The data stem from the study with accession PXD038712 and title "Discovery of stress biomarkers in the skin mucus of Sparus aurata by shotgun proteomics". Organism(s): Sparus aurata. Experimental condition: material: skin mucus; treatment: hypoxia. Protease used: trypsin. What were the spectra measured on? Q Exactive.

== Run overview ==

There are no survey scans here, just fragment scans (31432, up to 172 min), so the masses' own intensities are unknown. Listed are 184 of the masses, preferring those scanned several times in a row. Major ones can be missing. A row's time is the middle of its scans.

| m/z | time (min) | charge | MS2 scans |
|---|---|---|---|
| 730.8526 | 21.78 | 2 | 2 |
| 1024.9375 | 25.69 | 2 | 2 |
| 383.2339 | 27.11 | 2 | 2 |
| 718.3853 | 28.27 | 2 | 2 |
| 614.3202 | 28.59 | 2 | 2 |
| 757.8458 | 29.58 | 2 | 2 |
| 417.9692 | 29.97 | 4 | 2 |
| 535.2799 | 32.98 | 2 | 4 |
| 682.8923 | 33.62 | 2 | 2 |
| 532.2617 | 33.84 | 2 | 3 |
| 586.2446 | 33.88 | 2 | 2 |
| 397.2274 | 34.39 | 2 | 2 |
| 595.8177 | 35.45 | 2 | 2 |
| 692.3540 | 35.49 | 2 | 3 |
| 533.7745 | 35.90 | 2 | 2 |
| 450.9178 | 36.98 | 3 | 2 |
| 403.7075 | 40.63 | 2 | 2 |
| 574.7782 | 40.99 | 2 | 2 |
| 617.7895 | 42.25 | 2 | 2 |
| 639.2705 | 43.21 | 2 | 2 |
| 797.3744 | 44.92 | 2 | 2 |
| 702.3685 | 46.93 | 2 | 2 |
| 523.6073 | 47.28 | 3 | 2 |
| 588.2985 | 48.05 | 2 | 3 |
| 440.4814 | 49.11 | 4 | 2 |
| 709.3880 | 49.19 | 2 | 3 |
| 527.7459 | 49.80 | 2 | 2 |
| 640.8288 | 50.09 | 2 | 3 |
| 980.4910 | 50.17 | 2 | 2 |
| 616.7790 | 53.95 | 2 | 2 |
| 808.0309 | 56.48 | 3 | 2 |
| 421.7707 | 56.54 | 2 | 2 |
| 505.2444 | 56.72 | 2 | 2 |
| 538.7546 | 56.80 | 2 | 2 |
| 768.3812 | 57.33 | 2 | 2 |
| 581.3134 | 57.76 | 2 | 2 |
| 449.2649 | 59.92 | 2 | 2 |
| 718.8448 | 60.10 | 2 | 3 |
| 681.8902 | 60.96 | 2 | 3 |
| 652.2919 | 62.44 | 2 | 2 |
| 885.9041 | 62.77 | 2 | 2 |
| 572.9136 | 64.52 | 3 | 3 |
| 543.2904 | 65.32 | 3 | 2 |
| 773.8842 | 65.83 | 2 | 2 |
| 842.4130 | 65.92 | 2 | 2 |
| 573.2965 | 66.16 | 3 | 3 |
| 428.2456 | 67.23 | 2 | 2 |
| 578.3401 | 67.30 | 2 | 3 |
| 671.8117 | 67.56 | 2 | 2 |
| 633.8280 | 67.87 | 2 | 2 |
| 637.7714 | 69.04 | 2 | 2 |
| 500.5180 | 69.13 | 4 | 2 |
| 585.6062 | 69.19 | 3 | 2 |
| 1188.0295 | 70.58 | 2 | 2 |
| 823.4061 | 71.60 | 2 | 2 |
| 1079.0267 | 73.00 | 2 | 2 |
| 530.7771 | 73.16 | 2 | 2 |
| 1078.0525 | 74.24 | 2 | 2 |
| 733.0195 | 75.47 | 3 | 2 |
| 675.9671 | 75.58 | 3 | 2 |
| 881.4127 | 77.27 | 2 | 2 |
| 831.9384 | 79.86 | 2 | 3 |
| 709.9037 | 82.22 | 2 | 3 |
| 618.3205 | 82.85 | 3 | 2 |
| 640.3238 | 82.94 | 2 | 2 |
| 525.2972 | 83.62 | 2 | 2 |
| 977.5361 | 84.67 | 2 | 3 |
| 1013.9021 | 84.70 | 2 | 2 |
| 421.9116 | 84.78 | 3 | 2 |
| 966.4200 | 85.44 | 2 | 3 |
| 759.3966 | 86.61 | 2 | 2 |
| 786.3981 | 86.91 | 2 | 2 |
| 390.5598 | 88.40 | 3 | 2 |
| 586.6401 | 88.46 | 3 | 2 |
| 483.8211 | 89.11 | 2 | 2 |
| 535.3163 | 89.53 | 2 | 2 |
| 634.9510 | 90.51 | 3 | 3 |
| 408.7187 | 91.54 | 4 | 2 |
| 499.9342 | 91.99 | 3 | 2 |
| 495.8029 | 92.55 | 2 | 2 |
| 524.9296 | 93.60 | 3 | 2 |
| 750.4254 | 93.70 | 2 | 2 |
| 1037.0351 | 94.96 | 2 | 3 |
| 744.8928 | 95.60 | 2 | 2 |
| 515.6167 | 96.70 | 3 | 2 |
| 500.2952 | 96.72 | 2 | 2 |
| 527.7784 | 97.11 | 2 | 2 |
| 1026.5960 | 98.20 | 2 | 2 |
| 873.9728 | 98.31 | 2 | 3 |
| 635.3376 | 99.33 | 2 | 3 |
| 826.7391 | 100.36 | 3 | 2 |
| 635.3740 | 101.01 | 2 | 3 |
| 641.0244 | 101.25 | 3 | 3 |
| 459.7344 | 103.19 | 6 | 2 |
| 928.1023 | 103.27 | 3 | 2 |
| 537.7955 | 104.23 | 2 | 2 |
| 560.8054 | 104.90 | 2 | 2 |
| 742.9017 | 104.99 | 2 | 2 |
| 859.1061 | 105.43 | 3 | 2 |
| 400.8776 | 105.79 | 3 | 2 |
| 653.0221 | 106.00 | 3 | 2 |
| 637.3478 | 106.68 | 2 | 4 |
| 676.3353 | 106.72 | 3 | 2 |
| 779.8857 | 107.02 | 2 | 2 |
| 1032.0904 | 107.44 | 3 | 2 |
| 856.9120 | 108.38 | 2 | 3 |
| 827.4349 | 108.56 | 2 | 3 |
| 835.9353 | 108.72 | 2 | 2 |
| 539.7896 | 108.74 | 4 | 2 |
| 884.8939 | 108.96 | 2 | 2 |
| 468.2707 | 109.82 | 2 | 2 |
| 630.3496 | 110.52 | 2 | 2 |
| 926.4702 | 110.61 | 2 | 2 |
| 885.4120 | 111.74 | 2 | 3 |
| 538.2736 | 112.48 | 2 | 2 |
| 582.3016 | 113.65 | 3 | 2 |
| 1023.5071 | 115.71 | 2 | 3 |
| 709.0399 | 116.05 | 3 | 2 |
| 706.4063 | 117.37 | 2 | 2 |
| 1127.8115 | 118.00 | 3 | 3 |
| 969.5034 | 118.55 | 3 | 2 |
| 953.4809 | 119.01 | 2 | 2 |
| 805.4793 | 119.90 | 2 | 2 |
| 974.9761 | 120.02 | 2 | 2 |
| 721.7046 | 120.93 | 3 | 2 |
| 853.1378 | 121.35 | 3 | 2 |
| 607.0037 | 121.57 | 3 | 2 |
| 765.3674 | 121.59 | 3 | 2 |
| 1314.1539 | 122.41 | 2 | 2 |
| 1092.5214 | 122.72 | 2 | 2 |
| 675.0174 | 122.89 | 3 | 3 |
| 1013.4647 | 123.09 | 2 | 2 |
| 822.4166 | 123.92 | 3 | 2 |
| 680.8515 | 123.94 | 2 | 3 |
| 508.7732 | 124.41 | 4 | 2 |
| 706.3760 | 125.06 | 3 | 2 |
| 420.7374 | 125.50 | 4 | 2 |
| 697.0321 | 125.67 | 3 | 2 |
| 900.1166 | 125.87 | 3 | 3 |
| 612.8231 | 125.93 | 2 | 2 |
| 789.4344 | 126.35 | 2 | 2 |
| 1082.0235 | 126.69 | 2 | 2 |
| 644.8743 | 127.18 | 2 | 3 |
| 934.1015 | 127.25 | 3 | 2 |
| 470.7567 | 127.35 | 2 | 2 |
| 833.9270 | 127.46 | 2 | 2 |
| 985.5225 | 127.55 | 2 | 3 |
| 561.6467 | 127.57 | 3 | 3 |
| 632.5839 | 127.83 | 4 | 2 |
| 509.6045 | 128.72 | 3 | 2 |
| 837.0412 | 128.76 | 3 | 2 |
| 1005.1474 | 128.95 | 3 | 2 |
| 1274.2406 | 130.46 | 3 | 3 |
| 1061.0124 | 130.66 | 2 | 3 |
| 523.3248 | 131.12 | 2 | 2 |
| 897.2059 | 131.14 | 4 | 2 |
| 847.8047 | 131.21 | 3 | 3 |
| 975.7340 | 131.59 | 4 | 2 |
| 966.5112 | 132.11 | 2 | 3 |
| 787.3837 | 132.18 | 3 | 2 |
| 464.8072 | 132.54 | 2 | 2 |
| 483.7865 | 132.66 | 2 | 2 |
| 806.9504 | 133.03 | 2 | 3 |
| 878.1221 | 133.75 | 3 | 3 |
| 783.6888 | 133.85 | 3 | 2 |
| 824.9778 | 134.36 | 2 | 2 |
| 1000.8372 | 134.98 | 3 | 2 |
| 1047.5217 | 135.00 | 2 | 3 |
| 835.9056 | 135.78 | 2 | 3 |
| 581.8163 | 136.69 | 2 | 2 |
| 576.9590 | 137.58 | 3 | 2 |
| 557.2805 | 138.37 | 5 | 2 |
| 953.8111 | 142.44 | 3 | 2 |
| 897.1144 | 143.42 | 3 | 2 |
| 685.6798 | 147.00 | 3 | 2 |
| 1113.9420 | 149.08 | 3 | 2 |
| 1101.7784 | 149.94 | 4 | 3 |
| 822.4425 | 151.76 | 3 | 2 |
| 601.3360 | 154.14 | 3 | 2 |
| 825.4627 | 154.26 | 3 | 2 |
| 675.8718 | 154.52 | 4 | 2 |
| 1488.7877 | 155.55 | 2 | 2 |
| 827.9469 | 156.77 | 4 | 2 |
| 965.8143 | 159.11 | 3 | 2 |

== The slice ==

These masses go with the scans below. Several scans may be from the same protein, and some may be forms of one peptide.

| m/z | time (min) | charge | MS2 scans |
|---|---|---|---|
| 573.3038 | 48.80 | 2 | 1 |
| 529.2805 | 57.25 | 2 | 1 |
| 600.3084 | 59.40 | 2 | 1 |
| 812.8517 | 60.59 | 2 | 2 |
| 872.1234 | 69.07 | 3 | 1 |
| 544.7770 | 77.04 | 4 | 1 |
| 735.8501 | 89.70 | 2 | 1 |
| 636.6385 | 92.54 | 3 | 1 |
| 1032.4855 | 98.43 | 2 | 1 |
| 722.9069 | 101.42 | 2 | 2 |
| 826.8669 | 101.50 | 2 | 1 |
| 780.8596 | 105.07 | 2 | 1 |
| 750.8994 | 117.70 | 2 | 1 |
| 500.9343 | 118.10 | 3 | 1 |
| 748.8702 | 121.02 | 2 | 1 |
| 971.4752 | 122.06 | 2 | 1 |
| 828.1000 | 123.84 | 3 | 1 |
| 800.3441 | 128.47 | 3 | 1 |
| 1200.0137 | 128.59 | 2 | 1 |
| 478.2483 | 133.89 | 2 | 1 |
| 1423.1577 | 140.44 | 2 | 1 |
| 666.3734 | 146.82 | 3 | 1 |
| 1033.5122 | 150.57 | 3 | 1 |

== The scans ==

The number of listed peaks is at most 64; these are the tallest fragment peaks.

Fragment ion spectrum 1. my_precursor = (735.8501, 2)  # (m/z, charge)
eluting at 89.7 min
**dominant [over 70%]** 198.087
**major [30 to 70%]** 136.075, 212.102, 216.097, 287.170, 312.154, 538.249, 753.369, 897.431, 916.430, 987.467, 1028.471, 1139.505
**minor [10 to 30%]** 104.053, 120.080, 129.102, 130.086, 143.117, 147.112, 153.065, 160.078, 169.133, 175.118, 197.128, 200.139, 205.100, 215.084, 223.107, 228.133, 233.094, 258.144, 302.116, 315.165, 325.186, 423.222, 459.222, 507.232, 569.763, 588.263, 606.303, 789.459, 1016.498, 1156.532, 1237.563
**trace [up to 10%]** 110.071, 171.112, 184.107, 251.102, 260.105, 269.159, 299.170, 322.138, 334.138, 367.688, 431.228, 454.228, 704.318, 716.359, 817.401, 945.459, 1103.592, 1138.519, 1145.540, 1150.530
Assigned peaks: [(147.112, "y1"), (423.222, "y3"), (538.249, "y4"), (367.688, "y6 2+"), (897.431, "y7"), (1028.471, "y8"), (1156.532, "y9"), (216.097, "b3"), (315.165, "b4"), (129.102, "y1-H2O"), (130.086, "y1-NH3"), (258.144, "y2-H2O"), (716.359, "y6-H2O"), (1138.519, "y9-H2O"), (1139.505, "y9-NH3"), (569.763, "y9-H2O 2+"), (198.087, "b3-H2O"), (287.170, "a4"), (143.117, "int(AV-CO)"), (169.133, "int(PV-CO)"), (171.112, "int(AV)"), (197.128, "int(PV)"), (200.139, "int(VQ-CO)"), (228.133, "int(VQ)"), (260.105, "int(QM)"), (299.170, "int(AVQ)"), (312.154, "int(PVD)"), (459.222, "int(PVDF)"), (588.263, "int(PVDFE)"), (104.053, "M immonium"), (120.080, "F immonium"), (136.075, "Y immonium")]
Sequence: GSAVQMYPVDFEK
Confidence: 0.99
Competing matches: -
Source protein: E1 ubiquitin-activating enzyme (uba7, A0A671XK77)

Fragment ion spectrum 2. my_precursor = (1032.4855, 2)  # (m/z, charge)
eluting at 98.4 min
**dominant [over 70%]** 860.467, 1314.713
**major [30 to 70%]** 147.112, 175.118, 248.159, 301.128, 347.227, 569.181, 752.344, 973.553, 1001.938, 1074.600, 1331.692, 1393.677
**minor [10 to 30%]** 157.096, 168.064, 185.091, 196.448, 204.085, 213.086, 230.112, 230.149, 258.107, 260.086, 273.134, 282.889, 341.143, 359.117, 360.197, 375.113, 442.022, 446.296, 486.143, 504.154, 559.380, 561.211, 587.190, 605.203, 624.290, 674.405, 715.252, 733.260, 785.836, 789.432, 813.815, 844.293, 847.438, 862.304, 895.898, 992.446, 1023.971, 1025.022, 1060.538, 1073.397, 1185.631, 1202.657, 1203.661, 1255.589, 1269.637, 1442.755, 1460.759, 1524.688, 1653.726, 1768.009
Assigned peaks: [(147.112, "y1"), (248.159, "y2"), (347.227, "y3"), (446.296, "y4"), (559.380, "y5"), (674.405, "y6"), (789.432, "y7"), (860.467, "y8"), (973.553, "y9"), (1074.600, "y10"), (1202.657, "y11"), (1331.692, "y12"), (260.086, "b3"), (375.113, "b4"), (504.154, "b5"), (605.203, "b6"), (733.260, "b7"), (862.304, "b8"), (230.149, "y2-H2O"), (1185.631, "y11-NH3"), (486.143, "b5-H2O"), (587.190, "b6-H2O"), (715.252, "b7-H2O"), (844.293, "b8-H2O"), (1073.397, "b10-H2O"), (1023.971, "precursor-NH3 2+"), (230.112, "int(TQ)"), (258.107, "int(QE)"), (1203.661, "y11 13C")]
Sequence: SGDDETQEQTIADDLVVTK
Confidence: 0.99
Competing matches: -
Source protein: Proliferation-associated 2G4, b (pa2g4b, A0A671VN43)

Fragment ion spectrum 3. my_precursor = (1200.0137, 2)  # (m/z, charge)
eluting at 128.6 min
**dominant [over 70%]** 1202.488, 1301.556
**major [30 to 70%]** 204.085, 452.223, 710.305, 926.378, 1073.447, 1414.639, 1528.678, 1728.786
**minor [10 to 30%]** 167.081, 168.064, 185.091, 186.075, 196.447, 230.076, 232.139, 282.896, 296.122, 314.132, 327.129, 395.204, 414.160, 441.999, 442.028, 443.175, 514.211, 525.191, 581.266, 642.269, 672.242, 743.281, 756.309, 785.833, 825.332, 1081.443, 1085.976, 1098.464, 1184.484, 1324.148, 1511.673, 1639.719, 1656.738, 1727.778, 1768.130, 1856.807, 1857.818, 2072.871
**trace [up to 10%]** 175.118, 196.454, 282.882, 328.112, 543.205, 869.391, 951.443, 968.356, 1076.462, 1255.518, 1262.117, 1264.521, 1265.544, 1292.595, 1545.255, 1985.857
Assigned peaks: [(175.118, "y1"), (232.139, "y2"), (395.204, "y3"), (452.223, "y4"), (581.266, "y5"), (710.305, "y6"), (825.332, "y7"), (926.378, "y8"), (1073.447, "y9"), (1202.488, "y10"), (1301.556, "y11"), (1414.639, "y12"), (1528.678, "y13"), (1656.738, "y14"), (1727.778, "y15"), (1856.807, "y16"), (1985.857, "y17"), (230.076, "b2"), (327.129, "b3"), (414.160, "b4"), (543.205, "b5"), (672.242, "b6"), (743.281, "b7"), (1098.464, "b10"), (1184.484, "y10-H2O"), (1639.719, "y14-NH3"), (1076.462, "y19-H2O 2+"), (525.191, "b5-H2O"), (968.356, "b9-NH3"), (1081.443, "b10-NH3"), (167.081, "int(PS-H2O)"), (185.091, "int(PS)"), (296.122, "int(PSE-H2O)"), (314.132, "int(PSE)"), (443.175, "int(PSEE)"), (514.211, "int(PSEEA)"), (642.269, "int(PSEEAQ)"), (1728.786, "y15 13C"), (1857.818, "y16 13C")]
Sequence: DNPSEEAQNLVEFTDEEGYGR
Confidence: 0.99
Competing matches: -
Source protein: Splicing factor 3a, subunit 3 (SF3A3, A0A671W3R5)

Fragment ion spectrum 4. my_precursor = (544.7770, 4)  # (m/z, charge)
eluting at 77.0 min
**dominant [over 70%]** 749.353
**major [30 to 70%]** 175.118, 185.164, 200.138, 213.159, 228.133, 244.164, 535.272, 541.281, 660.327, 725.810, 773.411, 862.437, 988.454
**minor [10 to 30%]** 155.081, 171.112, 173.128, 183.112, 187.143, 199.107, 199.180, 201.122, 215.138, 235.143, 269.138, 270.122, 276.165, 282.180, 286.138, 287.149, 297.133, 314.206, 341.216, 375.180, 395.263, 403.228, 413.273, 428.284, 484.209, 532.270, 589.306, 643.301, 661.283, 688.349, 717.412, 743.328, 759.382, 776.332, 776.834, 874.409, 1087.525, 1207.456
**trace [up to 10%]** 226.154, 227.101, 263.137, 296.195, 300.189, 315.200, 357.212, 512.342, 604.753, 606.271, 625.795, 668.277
Assigned peaks: [(244.164, "y2"), (315.200, "y3"), (606.271, "y5"), (743.328, "y6"), (725.810, "y12 2+"), (484.209, "y12 3+"), (776.332, "y13 2+"), (201.122, "b2"), (300.189, "b3"), (413.273, "b4"), (512.342, "b5"), (226.154, "y2-H2O"), (668.277, "y11-H2O 2+"), (183.112, "b2-H2O"), (282.180, "b3-H2O"), (395.263, "b4-H2O"), (173.128, "a2"), (296.195, "int(TVL-H2O)"), (314.206, "int(TVL)"), (776.834, "y13 2+ 13C")]
Sequence: VTVLVLTPEQSEHHC[Carbamidomethyl]MAPK
Confidence: 0.99
Competing matches: -
Source protein: Serine peptidase inhibitor, Kunitz type 1 a (spint1a, A0A671XD07)
Likely interfering peptide: LGDVYVNDAFGTAHR, 3+, precursor 545.60. Ions: b2 171.112, y1 175.118, b3 286.138, y5 541.281, y6 688.349, y7 759.382, y8 874.409, y9 988.454, y10 1087.525

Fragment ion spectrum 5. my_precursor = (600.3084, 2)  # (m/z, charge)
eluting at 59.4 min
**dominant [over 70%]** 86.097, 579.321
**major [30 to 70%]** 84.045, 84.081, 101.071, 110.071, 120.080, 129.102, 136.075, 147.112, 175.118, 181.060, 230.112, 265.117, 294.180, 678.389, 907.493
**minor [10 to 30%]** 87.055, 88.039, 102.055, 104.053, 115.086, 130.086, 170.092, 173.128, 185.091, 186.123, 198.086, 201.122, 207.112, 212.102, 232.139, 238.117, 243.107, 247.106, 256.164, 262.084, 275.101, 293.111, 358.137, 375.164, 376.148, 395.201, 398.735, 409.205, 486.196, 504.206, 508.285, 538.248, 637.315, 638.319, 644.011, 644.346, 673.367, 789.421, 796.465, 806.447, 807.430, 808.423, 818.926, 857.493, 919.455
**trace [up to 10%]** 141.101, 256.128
Assigned peaks: [(175.118, "y1"), (232.139, "y2"), (395.201, "y3"), (508.285, "y4"), (579.321, "y5"), (678.389, "y6"), (806.447, "y7"), (907.493, "y8"), (293.111, "b2"), (789.421, "y7-NH3"), (275.101, "b2-H2O"), (376.148, "b3-H2O"), (504.206, "b4-H2O"), (102.055, "a1"), (265.117, "a2"), (84.045, "E-H2O immonium"), (86.097, "L/I immonium"), (101.071, "Q immonium"), (136.075, "Y immonium")]
Sequence: EYTQVALYGR
Confidence: 0.99
Competing matches: -
Source protein: Prostaglandin D2 synthase a (ptgdsa, A0A671W9T9)

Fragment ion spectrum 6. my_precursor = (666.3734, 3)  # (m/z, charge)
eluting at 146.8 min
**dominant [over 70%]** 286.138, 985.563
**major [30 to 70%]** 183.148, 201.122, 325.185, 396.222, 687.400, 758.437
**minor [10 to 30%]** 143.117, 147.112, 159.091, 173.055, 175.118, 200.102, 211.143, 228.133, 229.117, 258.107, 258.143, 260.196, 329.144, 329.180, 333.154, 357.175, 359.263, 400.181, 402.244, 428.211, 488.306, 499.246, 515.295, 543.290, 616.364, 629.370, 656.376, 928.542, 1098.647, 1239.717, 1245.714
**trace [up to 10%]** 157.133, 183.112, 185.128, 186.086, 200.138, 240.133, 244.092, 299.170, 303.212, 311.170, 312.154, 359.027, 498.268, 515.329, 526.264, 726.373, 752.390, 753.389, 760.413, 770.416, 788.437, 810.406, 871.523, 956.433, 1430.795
Assigned peaks: [(147.112, "y1"), (260.196, "y2"), (359.263, "y3"), (488.306, "y4"), (616.364, "y5"), (687.400, "y6"), (758.437, "y7"), (871.523, "y8"), (928.542, "y9"), (985.563, "y10"), (1098.647, "y11"), (1245.714, "y12"), (1430.795, "y14"), (173.055, "b2"), (286.138, "b3"), (357.175, "b4"), (752.390, "b8"), (258.143, "a3"), (329.180, "a4"), (157.133, "int(LA-CO)"), (183.148, "int(PI-CO)"), (185.128, "int(LA)"), (186.086, "int(NA)"), (200.102, "int(AQ)"), (200.138, "int(IN-CO)"), (201.122, "int(DL-CO)"), (211.143, "int(PI)"), (228.133, "int(IN)"), (229.117, "int(DL)"), (258.107, "int(QE)"), (299.170, "int(INA)"), (325.185, "int(PIN)"), (329.144, "int(AQE)"), (333.154, "int(NAF)"), (396.222, "int(APIN)"), (400.181, "int(AAQE)"), (428.211, "int(AQEV)"), (543.290, "int(PINAF)"), (656.376, "int(PINAFI)")]
Sequence: GDLAPINAFIGGLAAQEVIK
Confidence: 0.99
Competing matches: -
Source protein: E1 ubiquitin-activating enzyme (uba7, A0A671XK77)

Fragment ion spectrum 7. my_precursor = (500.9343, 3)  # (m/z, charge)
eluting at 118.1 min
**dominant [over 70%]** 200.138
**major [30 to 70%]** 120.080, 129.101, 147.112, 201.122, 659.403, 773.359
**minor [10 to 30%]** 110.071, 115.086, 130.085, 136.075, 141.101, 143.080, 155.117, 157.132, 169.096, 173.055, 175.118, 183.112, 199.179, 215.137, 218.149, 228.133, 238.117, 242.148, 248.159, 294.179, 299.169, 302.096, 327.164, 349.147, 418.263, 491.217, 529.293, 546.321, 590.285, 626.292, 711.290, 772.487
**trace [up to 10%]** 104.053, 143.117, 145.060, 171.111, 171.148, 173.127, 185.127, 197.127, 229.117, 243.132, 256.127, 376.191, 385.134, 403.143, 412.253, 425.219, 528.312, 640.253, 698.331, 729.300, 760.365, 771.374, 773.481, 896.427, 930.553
Assigned peaks: [(147.112, "y1"), (248.159, "y2"), (418.263, "y4"), (546.321, "y5"), (659.403, "y6"), (772.487, "y7"), (930.553, "y9"), (173.055, "b2"), (302.096, "b3"), (403.143, "b4"), (729.300, "b8"), (129.101, "y1-H2O"), (130.085, "y1-NH3"), (201.122, "y4-NH3 2+"), (528.312, "y5-H2O"), (529.293, "y5-NH3"), (385.134, "b4-H2O"), (640.253, "b7-H2O"), (711.290, "b8-H2O"), (145.060, "a2"), (238.117, "int(PAS-H2O)"), (256.127, "int(PAS)"), (299.169, "int(IQG)"), (327.164, "int(PASA)"), (412.253, "int(IIQG)")]
Sequence: DGETPASAIIQGITK
Confidence: 0.99
Competing matches: -
Source protein: E1 ubiquitin-activating enzyme (uba7, A0A671XK77)

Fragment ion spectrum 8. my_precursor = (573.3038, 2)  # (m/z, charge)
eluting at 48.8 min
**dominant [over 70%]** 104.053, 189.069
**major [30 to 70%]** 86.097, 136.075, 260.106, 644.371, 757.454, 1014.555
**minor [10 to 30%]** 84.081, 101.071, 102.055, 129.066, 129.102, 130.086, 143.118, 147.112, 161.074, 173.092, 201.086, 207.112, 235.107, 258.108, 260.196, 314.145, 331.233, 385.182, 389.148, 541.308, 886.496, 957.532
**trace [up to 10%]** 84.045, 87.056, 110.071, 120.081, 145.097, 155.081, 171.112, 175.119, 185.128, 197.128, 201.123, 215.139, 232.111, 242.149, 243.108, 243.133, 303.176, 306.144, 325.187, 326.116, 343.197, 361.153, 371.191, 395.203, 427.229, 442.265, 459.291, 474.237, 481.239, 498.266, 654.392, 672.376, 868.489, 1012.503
Assigned peaks: [(147.112, "y1"), (260.196, "y2"), (331.233, "y3"), (459.291, "y4"), (644.371, "y6"), (757.454, "y7"), (886.496, "y8"), (957.532, "y9"), (1014.555, "y10"), (189.069, "b2"), (260.106, "b3"), (389.148, "b4"), (129.102, "y1-H2O"), (130.086, "y1-NH3"), (442.265, "y4-NH3"), (868.489, "y8-H2O"), (161.074, "a2"), (232.111, "a3"), (361.153, "a4"), (129.066, "int(GA)"), (173.092, "int(AE-CO)"), (185.128, "int(IA)"), (201.086, "int(AE)"), (215.139, "int(EI-CO)"), (243.108, "int(NQ)"), (243.133, "int(EI)"), (258.108, "int(GAE)"), (314.145, "int(ANQ)"), (371.191, "int(GAEI)"), (385.182, "int(ANQA)"), (427.229, "int(IANQ)"), (84.045, "E-H2O immonium"), (84.081, "K-NH3 immonium"), (86.097, "L/I immonium"), (87.056, "N immonium"), (101.071, "Q immonium"), (102.055, "E immonium"), (104.053, "M immonium")]
Sequence: MGAEIANQALK
Confidence: 0.99
Competing matches: -
Source protein: Proliferation-associated 2G4, b (pa2g4b, A0A671VN43)
Likely interfering peptide: YAAVTAENDEIGSHIK, 3+, precursor 573.29. Ions: b2 235.107, b3 306.144, y5 541.308, y6 654.392, y9 1012.503

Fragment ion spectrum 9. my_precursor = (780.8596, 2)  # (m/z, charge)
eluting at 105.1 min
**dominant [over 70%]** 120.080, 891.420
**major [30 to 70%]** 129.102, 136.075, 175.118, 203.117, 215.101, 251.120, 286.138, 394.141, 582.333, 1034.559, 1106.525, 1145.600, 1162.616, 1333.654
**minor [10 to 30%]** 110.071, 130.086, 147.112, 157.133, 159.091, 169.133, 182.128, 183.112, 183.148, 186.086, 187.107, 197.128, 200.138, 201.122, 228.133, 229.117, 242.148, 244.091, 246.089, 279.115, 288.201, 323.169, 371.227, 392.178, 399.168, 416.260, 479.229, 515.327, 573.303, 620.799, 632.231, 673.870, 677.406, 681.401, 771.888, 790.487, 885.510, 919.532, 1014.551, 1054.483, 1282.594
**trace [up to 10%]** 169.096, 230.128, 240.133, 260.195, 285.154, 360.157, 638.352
Assigned peaks: [(147.112, "y1"), (260.195, "y2"), (891.420, "y8"), (1054.483, "y9"), (1282.594, "y11"), (279.115, "b2"), (394.141, "b3"), (129.102, "y1-H2O"), (130.086, "y1-NH3"), (371.227, "y3-H2O"), (251.120, "a2"), (360.157, "int(MDL)"), (392.178, "int(DLY)"), (632.231, "int(PC[Carbamidomethyl]SASE)"), (120.080, "F immonium"), (136.075, "Y immonium")]
Sequence: FMDLYPC[Carbamidomethyl]SASELK
Confidence: 0.99
Competing matches: -
Source protein: Cleavage stimulation factor subunit 3 (CSTF3, A0A671VH62)

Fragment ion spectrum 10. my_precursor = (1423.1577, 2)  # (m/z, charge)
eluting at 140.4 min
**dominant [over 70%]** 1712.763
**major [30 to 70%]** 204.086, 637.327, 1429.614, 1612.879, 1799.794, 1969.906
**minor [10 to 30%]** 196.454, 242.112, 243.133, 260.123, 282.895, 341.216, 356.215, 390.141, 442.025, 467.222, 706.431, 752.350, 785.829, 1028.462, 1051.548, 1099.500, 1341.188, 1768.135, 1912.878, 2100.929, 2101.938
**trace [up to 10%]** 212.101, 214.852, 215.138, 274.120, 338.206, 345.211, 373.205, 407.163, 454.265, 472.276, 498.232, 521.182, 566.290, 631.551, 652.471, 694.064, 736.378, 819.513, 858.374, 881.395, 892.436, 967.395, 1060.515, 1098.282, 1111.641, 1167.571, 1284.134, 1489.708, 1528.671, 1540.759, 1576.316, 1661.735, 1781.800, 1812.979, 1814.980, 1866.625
Assigned peaks: [(467.222, "y3"), (566.290, "y4"), (637.327, "y5"), (752.350, "y6"), (881.395, "y7"), (1028.462, "y8"), (1099.500, "y9"), (1429.614, "y12"), (1528.671, "y13"), (1712.763, "y15"), (1799.794, "y16"), (1912.878, "y17"), (1969.906, "y18"), (2100.929, "y19"), (243.133, "b2"), (356.215, "b3"), (1781.800, "y16-H2O"), (338.206, "b3-H2O"), (498.232, "b4-H2O"), (858.374, "b7-H2O"), (215.138, "a2"), (274.120, "int(LC[Carbamidomethyl])"), (390.141, "int(C[Carbamidomethyl]TQ)"), (521.182, "int(C[Carbamidomethyl]TQM)"), (2101.938, "y19 13C")]
Sequence: ELLC[Carbamidomethyl]TQMGLSPSVSNEAFEDAVYER
Confidence: 0.99
Competing matches: -
Source protein: Alpha-aminoadipic semialdehyde synthase, mitochondrial (AASS, A0A671V437)

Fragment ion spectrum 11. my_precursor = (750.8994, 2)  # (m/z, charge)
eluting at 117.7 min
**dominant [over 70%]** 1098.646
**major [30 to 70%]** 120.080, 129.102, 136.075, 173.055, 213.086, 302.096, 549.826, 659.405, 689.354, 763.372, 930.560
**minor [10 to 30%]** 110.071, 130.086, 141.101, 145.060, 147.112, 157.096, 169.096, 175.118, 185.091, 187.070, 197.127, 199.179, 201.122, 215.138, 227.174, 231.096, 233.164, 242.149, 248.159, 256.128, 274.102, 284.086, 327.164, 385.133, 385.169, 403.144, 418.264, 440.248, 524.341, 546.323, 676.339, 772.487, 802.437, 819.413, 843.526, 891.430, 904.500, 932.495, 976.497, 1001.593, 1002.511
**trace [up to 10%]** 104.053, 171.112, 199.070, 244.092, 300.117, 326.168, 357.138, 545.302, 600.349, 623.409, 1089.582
The same neutral mass as scan 7, in a different charge state and at about the same time. Recurring here: scan 7's b4, y1, y2, y4, y5, y6, y7 and y9.
Assigned peaks: [(147.112, "y1"), (248.159, "y2"), (418.264, "y4"), (546.323, "y5"), (659.405, "y6"), (772.487, "y7"), (843.526, "y8"), (930.560, "y9"), (1001.593, "y10"), (1098.646, "y11"), (549.826, "y11 2+"), (600.349, "y12 2+"), (173.055, "b2"), (302.096, "b3"), (403.144, "b4"), (129.102, "y1-H2O"), (130.086, "y1-NH3"), (284.086, "b3-H2O"), (385.133, "b4-H2O"), (145.060, "a2"), (274.102, "a3"), (141.101, "int(PA-CO)"), (169.096, "int(PA)"), (171.112, "int(GI)"), (187.070, "int(GE)"), (197.127, "int(IT-H2O)"), (199.179, "int(II-CO)"), (213.086, "int(ET-H2O)"), (215.138, "int(IT)"), (227.174, "int(II)"), (231.096, "int(ET)"), (242.149, "int(IQ)"), (256.128, "int(PAS)"), (327.164, "int(PASA)"), (385.169, "int(GETP)"), (440.248, "int(PASAI)")]
Sequence: DGETPASAIIQGITK
Confidence: 0.99
Competing matches: -
Source protein: E1 ubiquitin-activating enzyme (uba7, A0A671XK77)
Likely interfering peptide: IFC[Carbamidomethyl]C[Carbamidomethyl]HGGLSPDLQSMEQIR, 3+, precursor 750.01. Ions: y1 175.118, y4 545.302, y5 676.339, y6 763.372, y7 891.430

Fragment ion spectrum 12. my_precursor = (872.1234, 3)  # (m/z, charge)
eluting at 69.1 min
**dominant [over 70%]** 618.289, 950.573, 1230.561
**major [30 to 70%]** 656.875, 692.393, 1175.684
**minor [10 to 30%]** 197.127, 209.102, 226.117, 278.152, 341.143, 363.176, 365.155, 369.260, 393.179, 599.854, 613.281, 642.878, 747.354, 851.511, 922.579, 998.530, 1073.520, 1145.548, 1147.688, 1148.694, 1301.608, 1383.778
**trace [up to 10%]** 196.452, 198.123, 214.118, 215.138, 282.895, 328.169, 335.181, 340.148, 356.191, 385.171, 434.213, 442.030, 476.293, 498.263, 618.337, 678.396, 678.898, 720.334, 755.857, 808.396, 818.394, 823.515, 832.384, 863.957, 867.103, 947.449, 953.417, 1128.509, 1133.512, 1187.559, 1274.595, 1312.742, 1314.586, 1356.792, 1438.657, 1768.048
Assigned peaks: -
Sequence: unidentified
A peptide near this m/z would explain some peaks: VLRPQVSAVPQHAPGETVEPQDMK, 3+, precursor 871.79. Ions: y2 278.152, b3 369.260, y3 393.179, y5 618.289, b8 851.511, y8 947.449, b9 950.573, y10 1133.512, b11 1175.684, y11 1230.561, y12 1301.608, b12 1312.742, b13 1383.778, y13 1438.657

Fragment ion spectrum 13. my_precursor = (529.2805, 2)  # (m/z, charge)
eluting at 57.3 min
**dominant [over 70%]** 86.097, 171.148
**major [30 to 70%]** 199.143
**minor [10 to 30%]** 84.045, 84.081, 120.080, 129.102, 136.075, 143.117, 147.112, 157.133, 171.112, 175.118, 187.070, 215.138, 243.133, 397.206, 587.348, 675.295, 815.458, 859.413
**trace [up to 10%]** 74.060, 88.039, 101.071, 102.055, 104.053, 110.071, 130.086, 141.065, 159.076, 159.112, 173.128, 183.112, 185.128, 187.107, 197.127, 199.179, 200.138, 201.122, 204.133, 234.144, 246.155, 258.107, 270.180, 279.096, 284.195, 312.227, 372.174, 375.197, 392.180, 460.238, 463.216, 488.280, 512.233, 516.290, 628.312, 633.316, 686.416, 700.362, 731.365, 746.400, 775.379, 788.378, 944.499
Assigned peaks: [(147.112, "y1"), (234.144, "y2"), (397.206, "y3"), (512.233, "y4"), (675.295, "y5"), (788.378, "y6"), (859.413, "y7"), (199.143, "b2"), (270.180, "b3"), (129.102, "y1-H2O"), (130.086, "y1-NH3"), (171.148, "a2"), (157.133, "int(AI-CO)"), (185.128, "int(AI)"), (279.096, "int(YD)"), (392.180, "int(IYD)"), (463.216, "int(AIYD)"), (84.081, "K-NH3 immonium"), (86.097, "L/I immonium"), (88.039, "D immonium"), (136.075, "Y immonium")]
Sequence: VVAIYDYSK
Confidence: 0.99
Competing matches: -
Source protein: Abl-interactor 1a (ABI1, A0A671WKE3)
Likely interfering peptide: VALFGANPNR, 2+, precursor 529.79. Ions: b2 171.112, y1 175.118, b3 284.195, b5 488.280, y6 628.312, y7 775.379

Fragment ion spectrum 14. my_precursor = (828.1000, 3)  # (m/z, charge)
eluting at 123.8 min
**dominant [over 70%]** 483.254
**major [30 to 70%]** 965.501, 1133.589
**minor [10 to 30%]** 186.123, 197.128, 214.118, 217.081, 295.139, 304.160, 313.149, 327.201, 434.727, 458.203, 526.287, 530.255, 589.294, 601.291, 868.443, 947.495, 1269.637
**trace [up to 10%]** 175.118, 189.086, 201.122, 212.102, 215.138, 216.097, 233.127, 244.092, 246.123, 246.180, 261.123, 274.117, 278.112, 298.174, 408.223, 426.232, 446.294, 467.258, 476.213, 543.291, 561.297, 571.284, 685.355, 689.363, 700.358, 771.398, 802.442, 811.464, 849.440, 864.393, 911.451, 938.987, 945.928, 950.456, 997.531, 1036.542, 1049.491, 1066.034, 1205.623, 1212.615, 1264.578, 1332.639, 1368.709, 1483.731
Assigned peaks: [(246.180, "y2"), (446.294, "y4"), (811.464, "y7"), (997.531, "y9"), (1212.615, "y11"), (1269.637, "y12"), (1368.709, "y13"), (1483.731, "y14"), (849.440, "y16 2+"), (947.495, "y18 2+"), (261.123, "b2"), (476.213, "b4"), (589.294, "b5"), (215.138, "y4-NH3 2+"), (426.232, "y8-NH3 2+"), (938.987, "y18-NH3 2+"), (458.203, "b4-H2O"), (571.284, "b5-H2O"), (233.127, "a2"), (561.297, "a5"), (295.139, "int(PNT-H2O)"), (298.174, "int(PVT)"), (313.149, "int(PNT)"), (526.287, "int(PVTLD)")]
Sequence: YPNTIPVTLDVGSQEGHLDSLVK
Confidence: 0.99
Competing matches: -
Source protein: Alpha-aminoadipic semialdehyde synthase, mitochondrial (AASS, A0A671V437)

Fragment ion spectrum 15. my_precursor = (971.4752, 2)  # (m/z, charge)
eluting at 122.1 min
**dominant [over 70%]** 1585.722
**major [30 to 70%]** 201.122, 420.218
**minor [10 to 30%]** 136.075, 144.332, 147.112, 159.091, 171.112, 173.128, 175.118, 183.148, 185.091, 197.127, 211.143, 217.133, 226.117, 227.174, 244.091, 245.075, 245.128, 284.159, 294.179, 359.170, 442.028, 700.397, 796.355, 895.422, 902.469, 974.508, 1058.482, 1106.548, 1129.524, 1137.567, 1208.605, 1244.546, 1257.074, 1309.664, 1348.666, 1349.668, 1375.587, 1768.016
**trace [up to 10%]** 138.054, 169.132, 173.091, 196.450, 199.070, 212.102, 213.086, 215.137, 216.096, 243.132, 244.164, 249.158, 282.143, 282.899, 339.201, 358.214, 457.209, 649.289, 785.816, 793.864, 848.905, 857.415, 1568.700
Assigned peaks: [(175.118, "y1"), (420.218, "y4"), (649.289, "y6"), (796.355, "y7"), (895.422, "y8"), (1058.482, "y9"), (1129.524, "y10"), (1244.546, "y11"), (1375.587, "y12"), (1585.722, "y14"), (857.415, "y15 2+"), (1568.700, "y14-NH3"), (848.905, "y15-NH3 2+"), (339.201, "b3-H2O"), (201.122, "a2"), (183.148, "int(PL-CO)"), (211.143, "int(PL)"), (245.128, "int(LM)"), (457.209, "int(PLMD)"), (136.075, "Y immonium")]
Sequence: DLKPLMDAYVFNDGSTR
Confidence: 0.99
Competing matches: -
Source protein: Tumor susceptibility 101a (tsg101a, A0A671Y0A4)

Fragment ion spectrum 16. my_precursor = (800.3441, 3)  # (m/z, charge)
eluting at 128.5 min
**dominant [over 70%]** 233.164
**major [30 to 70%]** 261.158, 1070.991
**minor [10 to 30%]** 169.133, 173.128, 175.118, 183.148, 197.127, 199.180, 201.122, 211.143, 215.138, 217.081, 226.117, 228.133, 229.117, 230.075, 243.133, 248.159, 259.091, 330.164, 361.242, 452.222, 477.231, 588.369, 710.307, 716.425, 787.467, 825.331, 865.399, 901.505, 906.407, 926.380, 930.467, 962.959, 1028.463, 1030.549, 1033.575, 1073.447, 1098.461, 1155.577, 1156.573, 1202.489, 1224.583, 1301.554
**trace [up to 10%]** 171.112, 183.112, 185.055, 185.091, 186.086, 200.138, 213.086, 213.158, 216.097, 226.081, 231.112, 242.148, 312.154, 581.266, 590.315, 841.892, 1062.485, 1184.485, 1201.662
Same neutral mass as scan 3, at another charge and at about the same time. Shared peaks include that scan's y4, y5, y6, y7, y8, y9, y10 and y11.
Assigned peaks: [(175.118, "y1"), (452.222, "y4"), (581.266, "y5"), (710.307, "y6"), (825.331, "y7"), (926.380, "y8"), (1073.447, "y9"), (1202.489, "y10"), (1301.554, "y11"), (230.075, "b2"), (1098.461, "b10"), (1184.485, "y10-H2O")]
Sequence: DNPSEEAQNLVEFTDEEGYGR
Confidence: 0.99
Competing matches: -
Source protein: Splicing factor 3a, subunit 3 (SF3A3, A0A671W3R5)

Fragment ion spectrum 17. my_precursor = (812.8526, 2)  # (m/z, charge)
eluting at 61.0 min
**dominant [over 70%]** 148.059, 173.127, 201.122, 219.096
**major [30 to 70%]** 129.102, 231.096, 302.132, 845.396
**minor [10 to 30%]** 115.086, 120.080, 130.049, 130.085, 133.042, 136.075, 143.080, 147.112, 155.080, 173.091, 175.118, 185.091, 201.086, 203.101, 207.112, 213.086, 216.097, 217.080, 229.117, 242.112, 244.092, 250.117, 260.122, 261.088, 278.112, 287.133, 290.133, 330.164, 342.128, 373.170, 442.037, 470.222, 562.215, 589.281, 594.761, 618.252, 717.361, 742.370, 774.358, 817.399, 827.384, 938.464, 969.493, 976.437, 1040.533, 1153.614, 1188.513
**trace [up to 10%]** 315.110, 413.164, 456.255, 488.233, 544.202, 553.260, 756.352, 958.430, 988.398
Assigned peaks: [(148.059, "y1"), (219.096, "y2"), (290.133, "y3"), (201.122, "b2"), (330.164, "b3"), (488.233, "b5"), (589.281, "b6"), (774.358, "b8"), (845.396, "b9"), (976.437, "b10"), (130.049, "y1-H2O"), (201.086, "y2-H2O"), (470.222, "b5-H2O"), (756.352, "b8-H2O"), (827.384, "b9-H2O"), (958.430, "b10-H2O"), (1188.513, "b12-H2O"), (173.127, "a2"), (817.399, "a9"), (115.086, "int(AA-CO)"), (143.080, "int(AA)"), (155.080, "int(AT-H2O)"), (173.091, "int(AT)"), (203.101, "int(ET-CO)"), (213.086, "int(ET-H2O)"), (217.080, "int(ES)"), (229.117, "int(VE)"), (231.096, "int(ET)"), (242.112, "int(SAT-H2O)"), (260.122, "int(SAT)"), (261.088, "int(ME)"), (287.133, "int(TGQ)"), (302.132, "int(TEA)"), (373.170, "int(TEAA)")]
Sequence: TVESATGQAMETEAAE
Confidence: 0.99
Competing matches: -
Source protein: Proliferation-associated 2G4, b (pa2g4b, A0A671VN43)

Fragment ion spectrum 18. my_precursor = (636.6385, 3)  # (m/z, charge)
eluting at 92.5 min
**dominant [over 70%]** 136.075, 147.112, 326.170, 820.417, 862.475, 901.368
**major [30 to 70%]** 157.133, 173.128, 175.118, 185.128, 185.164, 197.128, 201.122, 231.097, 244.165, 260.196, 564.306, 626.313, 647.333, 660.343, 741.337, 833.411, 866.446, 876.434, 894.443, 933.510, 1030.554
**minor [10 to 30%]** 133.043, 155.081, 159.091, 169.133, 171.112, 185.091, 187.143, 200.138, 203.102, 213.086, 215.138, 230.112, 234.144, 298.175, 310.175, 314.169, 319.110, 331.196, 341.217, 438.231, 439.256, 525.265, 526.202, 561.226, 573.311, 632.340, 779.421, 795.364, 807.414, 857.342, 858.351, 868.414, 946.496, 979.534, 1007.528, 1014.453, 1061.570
Assigned peaks: [(147.112, "y1"), (234.144, "y2"), (438.231, "y4"), (525.265, "y5"), (626.313, "y6"), (741.337, "y7"), (901.368, "y8"), (1014.453, "y9"), (573.311, "b5"), (660.343, "b6"), (807.414, "b7"), (894.443, "b8"), (1007.528, "b9"), (876.434, "b8-H2O"), (779.421, "a7"), (866.446, "a8"), (979.534, "a9"), (133.043, "C(cam) immonium"), (136.075, "Y immonium")]
Sequence: VRGPYSFSIC[Carbamidomethyl]DTSGFSK
Confidence: 0.99
Competing matches: -
Source protein: E1 ubiquitin-activating enzyme (uba7, A0A671XK77)

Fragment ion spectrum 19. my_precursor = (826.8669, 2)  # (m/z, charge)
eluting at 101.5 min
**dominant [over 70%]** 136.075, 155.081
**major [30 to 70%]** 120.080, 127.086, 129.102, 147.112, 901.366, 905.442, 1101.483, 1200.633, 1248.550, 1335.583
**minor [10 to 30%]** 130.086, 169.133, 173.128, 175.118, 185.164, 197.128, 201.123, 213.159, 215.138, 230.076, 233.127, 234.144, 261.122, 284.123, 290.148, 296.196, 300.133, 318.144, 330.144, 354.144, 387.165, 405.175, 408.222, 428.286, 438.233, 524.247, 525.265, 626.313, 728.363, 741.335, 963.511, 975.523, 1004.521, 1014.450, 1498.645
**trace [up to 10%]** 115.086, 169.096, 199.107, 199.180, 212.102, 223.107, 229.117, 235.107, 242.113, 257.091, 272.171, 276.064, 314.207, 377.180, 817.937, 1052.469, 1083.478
Against scan 18, this peptide measures about 255.17 Da lighter. Shared peaks include scan 18's y1, y2, y4, y5, y6, y7, y8 and y9. Moved by the same mass: scan 18's b5 to 318.144 (b3 here), b6 to 405.175 (b4 here).
Assigned peaks: [(147.112, "y1"), (234.144, "y2"), (438.233, "y4"), (525.265, "y5"), (626.313, "y6"), (741.335, "y7"), (901.366, "y8"), (1014.450, "y9"), (1101.483, "y10"), (1248.550, "y11"), (1335.583, "y12"), (1498.645, "y13"), (155.081, "b2"), (318.144, "b3"), (405.175, "b4"), (129.102, "y1-H2O"), (130.086, "y1-NH3"), (1083.478, "y10-H2O"), (300.133, "b3-H2O"), (387.165, "b4-H2O"), (127.086, "a2"), (290.148, "a3"), (377.180, "a4"), (173.128, "int(SI-CO)"), (201.123, "int(SI)"), (233.127, "int(PY-CO)"), (235.107, "int(SF)"), (261.122, "int(PY)"), (276.064, "int(C[Carbamidomethyl]D)"), (120.080, "F immonium"), (136.075, "Y immonium")]
Sequence: GPYSFSIC[Carbamidomethyl]DTSGFSK
Confidence: 0.99
Competing matches: -
Source protein: E1 ubiquitin-activating enzyme (uba7, A0A671XK77)

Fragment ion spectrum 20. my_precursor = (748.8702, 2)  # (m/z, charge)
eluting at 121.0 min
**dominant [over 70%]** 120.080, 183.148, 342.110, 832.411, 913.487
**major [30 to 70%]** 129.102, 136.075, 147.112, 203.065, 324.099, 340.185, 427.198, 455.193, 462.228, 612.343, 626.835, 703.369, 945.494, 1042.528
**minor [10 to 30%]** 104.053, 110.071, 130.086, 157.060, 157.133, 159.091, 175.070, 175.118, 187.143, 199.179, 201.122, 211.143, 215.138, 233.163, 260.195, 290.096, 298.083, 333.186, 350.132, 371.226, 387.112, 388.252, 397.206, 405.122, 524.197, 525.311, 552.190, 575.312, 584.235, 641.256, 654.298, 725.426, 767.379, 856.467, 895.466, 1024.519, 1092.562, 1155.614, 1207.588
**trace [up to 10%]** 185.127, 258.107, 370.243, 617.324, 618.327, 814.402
Assigned peaks: [(147.112, "y1"), (260.195, "y2"), (388.252, "y3"), (525.311, "y4"), (612.343, "y5"), (725.426, "y6"), (856.467, "y7"), (913.487, "y8"), (1042.528, "y9"), (1155.614, "y10"), (626.835, "y11 2+"), (342.110, "b3"), (455.193, "b4"), (584.235, "b5"), (641.256, "b6"), (129.102, "y1-H2O"), (130.086, "y1-NH3"), (370.243, "y3-H2O"), (371.226, "y3-NH3"), (1024.519, "y9-H2O"), (618.327, "y11-NH3 2+"), (324.099, "b3-H2O"), (427.198, "a4"), (340.185, "int(PIE)"), (397.206, "int(PIEG)"), (104.053, "M immonium"), (110.071, "H immonium")]
Sequence: C[Pyro-carbamidomethyl]TPIEGMLSHQLK
Confidence: 0.75
Competing matches: -
Source protein: Proliferation-associated 2G4, b (pa2g4b, A0A671VN43), if the peptide is right

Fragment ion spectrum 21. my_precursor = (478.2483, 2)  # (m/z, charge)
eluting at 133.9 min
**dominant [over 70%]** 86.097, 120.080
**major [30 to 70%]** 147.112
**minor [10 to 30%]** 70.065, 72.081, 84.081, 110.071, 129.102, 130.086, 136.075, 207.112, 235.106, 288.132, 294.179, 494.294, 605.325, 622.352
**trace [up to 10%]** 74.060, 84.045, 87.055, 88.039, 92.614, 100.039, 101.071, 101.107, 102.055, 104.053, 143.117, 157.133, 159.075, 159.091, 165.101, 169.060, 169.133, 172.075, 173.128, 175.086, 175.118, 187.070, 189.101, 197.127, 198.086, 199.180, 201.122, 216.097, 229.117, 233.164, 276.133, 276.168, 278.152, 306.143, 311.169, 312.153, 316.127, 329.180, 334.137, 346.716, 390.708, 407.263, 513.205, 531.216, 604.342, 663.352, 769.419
Assigned peaks: [(147.112, "y1"), (294.179, "y2"), (407.263, "y3"), (494.294, "y4"), (622.352, "y5"), (769.419, "y6"), (100.039, "b1"), (187.070, "b2"), (334.137, "b3"), (129.102, "y1-H2O"), (130.086, "y1-NH3"), (276.168, "y2-H2O"), (604.342, "y5-H2O"), (605.325, "y5-NH3"), (169.060, "b2-H2O"), (316.127, "b3-H2O"), (531.216, "b5-H2O"), (159.075, "a2"), (306.143, "a3"), (173.128, "int(SL-CO)"), (198.086, "int(QS-H2O)"), (201.122, "int(SL)"), (207.112, "int(SF-CO)"), (216.097, "int(QS)"), (235.106, "int(SF)"), (276.133, "int(FQ)"), (311.169, "int(QSL-H2O)"), (329.180, "int(QSL)"), (84.045, "Q-NH3 immonium"), (84.081, "K-NH3 immonium"), (86.097, "L/I immonium"), (101.071, "Q immonium"), (101.107, "K immonium"), (120.080, "F immonium")]
Sequence: [Acetyl]-GSFQSLFK
Confidence: 0.99
Competing matches: -
Source protein: ADP-ribosylation factor (arf2a, A0A671Y214)

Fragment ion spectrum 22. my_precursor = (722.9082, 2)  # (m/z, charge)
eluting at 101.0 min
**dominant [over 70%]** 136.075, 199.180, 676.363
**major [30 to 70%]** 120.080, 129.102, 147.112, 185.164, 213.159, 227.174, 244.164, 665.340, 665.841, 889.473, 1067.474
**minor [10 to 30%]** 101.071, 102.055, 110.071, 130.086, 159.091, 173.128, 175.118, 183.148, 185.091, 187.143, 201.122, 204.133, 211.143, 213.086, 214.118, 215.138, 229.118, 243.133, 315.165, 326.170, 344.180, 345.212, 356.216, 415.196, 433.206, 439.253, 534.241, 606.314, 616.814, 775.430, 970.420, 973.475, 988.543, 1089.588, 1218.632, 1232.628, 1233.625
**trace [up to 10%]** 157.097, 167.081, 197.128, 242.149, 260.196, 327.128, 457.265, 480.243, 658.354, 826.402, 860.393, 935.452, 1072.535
Assigned peaks: [(147.112, "y1"), (244.164, "y2"), (345.212, "y3"), (676.363, "y6"), (775.430, "y7"), (889.473, "y8"), (988.543, "y9"), (1089.588, "y10"), (1218.632, "y11"), (227.174, "b2"), (356.216, "b3"), (457.265, "b4"), (129.102, "y1-H2O"), (130.086, "y1-NH3"), (658.354, "y6-H2O"), (439.253, "b4-H2O"), (199.180, "a2"), (315.165, "int(TVN)"), (326.170, "int(LET-H2O)"), (344.180, "int(LET)"), (433.206, "int(PSFT)"), (102.055, "E immonium"), (120.080, "F immonium")]
Sequence: ILETVNVPSFTPK
Confidence: 0.99
Competing matches: -
Source protein: E1 ubiquitin-activating enzyme (uba7, A0A671XK77)

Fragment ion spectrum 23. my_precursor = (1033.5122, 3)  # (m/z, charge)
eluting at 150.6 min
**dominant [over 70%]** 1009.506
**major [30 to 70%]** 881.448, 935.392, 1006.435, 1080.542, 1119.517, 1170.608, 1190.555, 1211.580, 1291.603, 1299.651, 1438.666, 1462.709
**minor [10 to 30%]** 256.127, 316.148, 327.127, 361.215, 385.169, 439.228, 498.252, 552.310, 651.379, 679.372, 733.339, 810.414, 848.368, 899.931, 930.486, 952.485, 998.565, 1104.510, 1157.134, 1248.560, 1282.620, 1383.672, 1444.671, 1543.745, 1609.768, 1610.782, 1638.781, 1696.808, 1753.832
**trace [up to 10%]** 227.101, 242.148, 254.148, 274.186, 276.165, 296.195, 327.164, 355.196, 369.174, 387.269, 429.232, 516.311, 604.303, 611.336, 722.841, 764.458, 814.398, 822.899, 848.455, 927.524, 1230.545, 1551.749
Assigned peaks: [(274.186, "y2"), (387.269, "y3"), (516.311, "y4"), (679.372, "y5"), (810.414, "y6"), (881.448, "y7"), (952.485, "y8"), (1009.506, "y9"), (1080.542, "y10"), (1211.580, "y11"), (1282.620, "y12"), (1383.672, "y13"), (1104.510, "b10"), (1248.560, "b12"), (1444.671, "b14"), (722.841, "b14 2+"), (1543.745, "b15"), (822.899, "b16 2+"), (327.127, "b3-H2O"), (1230.545, "b12-H2O"), (899.931, "b18-H2O 2+"), (254.148, "int(GPV)"), (296.195, "int(PVV)")]
Sequence: ESQFGYVHGVSGPVVTATAMAGAAMYELVR
Confidence: 0.99
Competing matches: -
Source protein: H(+)-transporting two-sector ATPase (ATP6V1A, A0A671TRX5)
Likely interfering peptide: SDIISLFTALASDEQDSVR, 2+, precursor 1034.02. Ions: b3 316.148, y3 361.215, b4 429.232, y5 604.303, y6 733.339, y7 848.368, y9 1006.435, y10 1119.517, y11 1190.555, y12 1291.603, y13 1438.666, y14 1551.749, y15 1638.781

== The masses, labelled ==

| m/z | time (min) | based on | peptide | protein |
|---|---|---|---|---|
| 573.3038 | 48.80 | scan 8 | MGAEIANQALK | pa2g4b |
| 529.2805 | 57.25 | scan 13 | VVAIYDYSK | ABI1 |
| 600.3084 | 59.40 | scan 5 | EYTQVALYGR | ptgdsa |
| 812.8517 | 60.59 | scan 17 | TVESATGQAMETEAAE | pa2g4b |
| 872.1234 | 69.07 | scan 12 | unlabelled | - |
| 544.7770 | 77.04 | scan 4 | VTVLVLTPEQSEHHC[Carbamidomethyl]MAPK | spint1a |
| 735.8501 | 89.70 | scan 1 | GSAVQMYPVDFEK | uba7 |
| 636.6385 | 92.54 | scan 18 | VRGPYSFSIC[Carbamidomethyl]DTSGFSK | uba7 |
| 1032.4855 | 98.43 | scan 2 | SGDDETQEQTIADDLVVTK | pa2g4b |
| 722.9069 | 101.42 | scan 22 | ILETVNVPSFTPK | uba7 |
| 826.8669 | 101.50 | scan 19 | GPYSFSIC[Carbamidomethyl]DTSGFSK | uba7 |
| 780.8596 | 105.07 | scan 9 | FMDLYPC[Carbamidomethyl]SASELK | CSTF3 |
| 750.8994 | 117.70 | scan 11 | DGETPASAIIQGITK | uba7 |
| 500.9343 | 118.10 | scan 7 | DGETPASAIIQGITK | uba7 |
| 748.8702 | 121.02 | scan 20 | C[Pyro-carbamidomethyl]TPIEGMLSHQLK (uncertain) | pa2g4b, if the peptide is right |
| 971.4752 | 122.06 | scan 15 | DLKPLMDAYVFNDGSTR | tsg101a |
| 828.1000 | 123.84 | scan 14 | YPNTIPVTLDVGSQEGHLDSLVK | AASS |
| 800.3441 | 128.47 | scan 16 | DNPSEEAQNLVEFTDEEGYGR | SF3A3 |
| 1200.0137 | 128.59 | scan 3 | DNPSEEAQNLVEFTDEEGYGR | SF3A3 |
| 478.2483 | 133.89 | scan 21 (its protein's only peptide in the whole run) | [Acetyl]-GSFQSLFK | arf2a (rests on one peptide) |
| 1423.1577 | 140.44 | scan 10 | ELLC[Carbamidomethyl]TQMGLSPSVSNEAFEDAVYER | AASS |
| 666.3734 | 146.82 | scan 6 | GDLAPINAFIGGLAAQEVIK | uba7 |
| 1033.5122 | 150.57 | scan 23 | ESQFGYVHGVSGPVVTATAMAGAAMYELVR | ATP6V1A |

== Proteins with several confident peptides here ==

- Scans 1, 6, 7, 11, 18, 19 and 22: 6 peptides of E1 ubiquitin-activating enzyme (uba7, A0A671XK77). These scans cover residues 166-180, 223-239, 343-362, 746-758 and 800-812 of its 1012 residues.
- Scans 2, 8 and 17: 3 peptides of Proliferation-associated 2G4, b (pa2g4b, A0A671VN43). These scans cover residues 2-20, 23-33 and 377-392 of its 392 residues. Scan 20 may belong here too.
- Scans 10 and 14: 2 peptides of Alpha-aminoadipic semialdehyde synthase, mitochondrial (AASS, A0A671V437). These scans cover residues 592-614 and 831-855 of its 995 residues.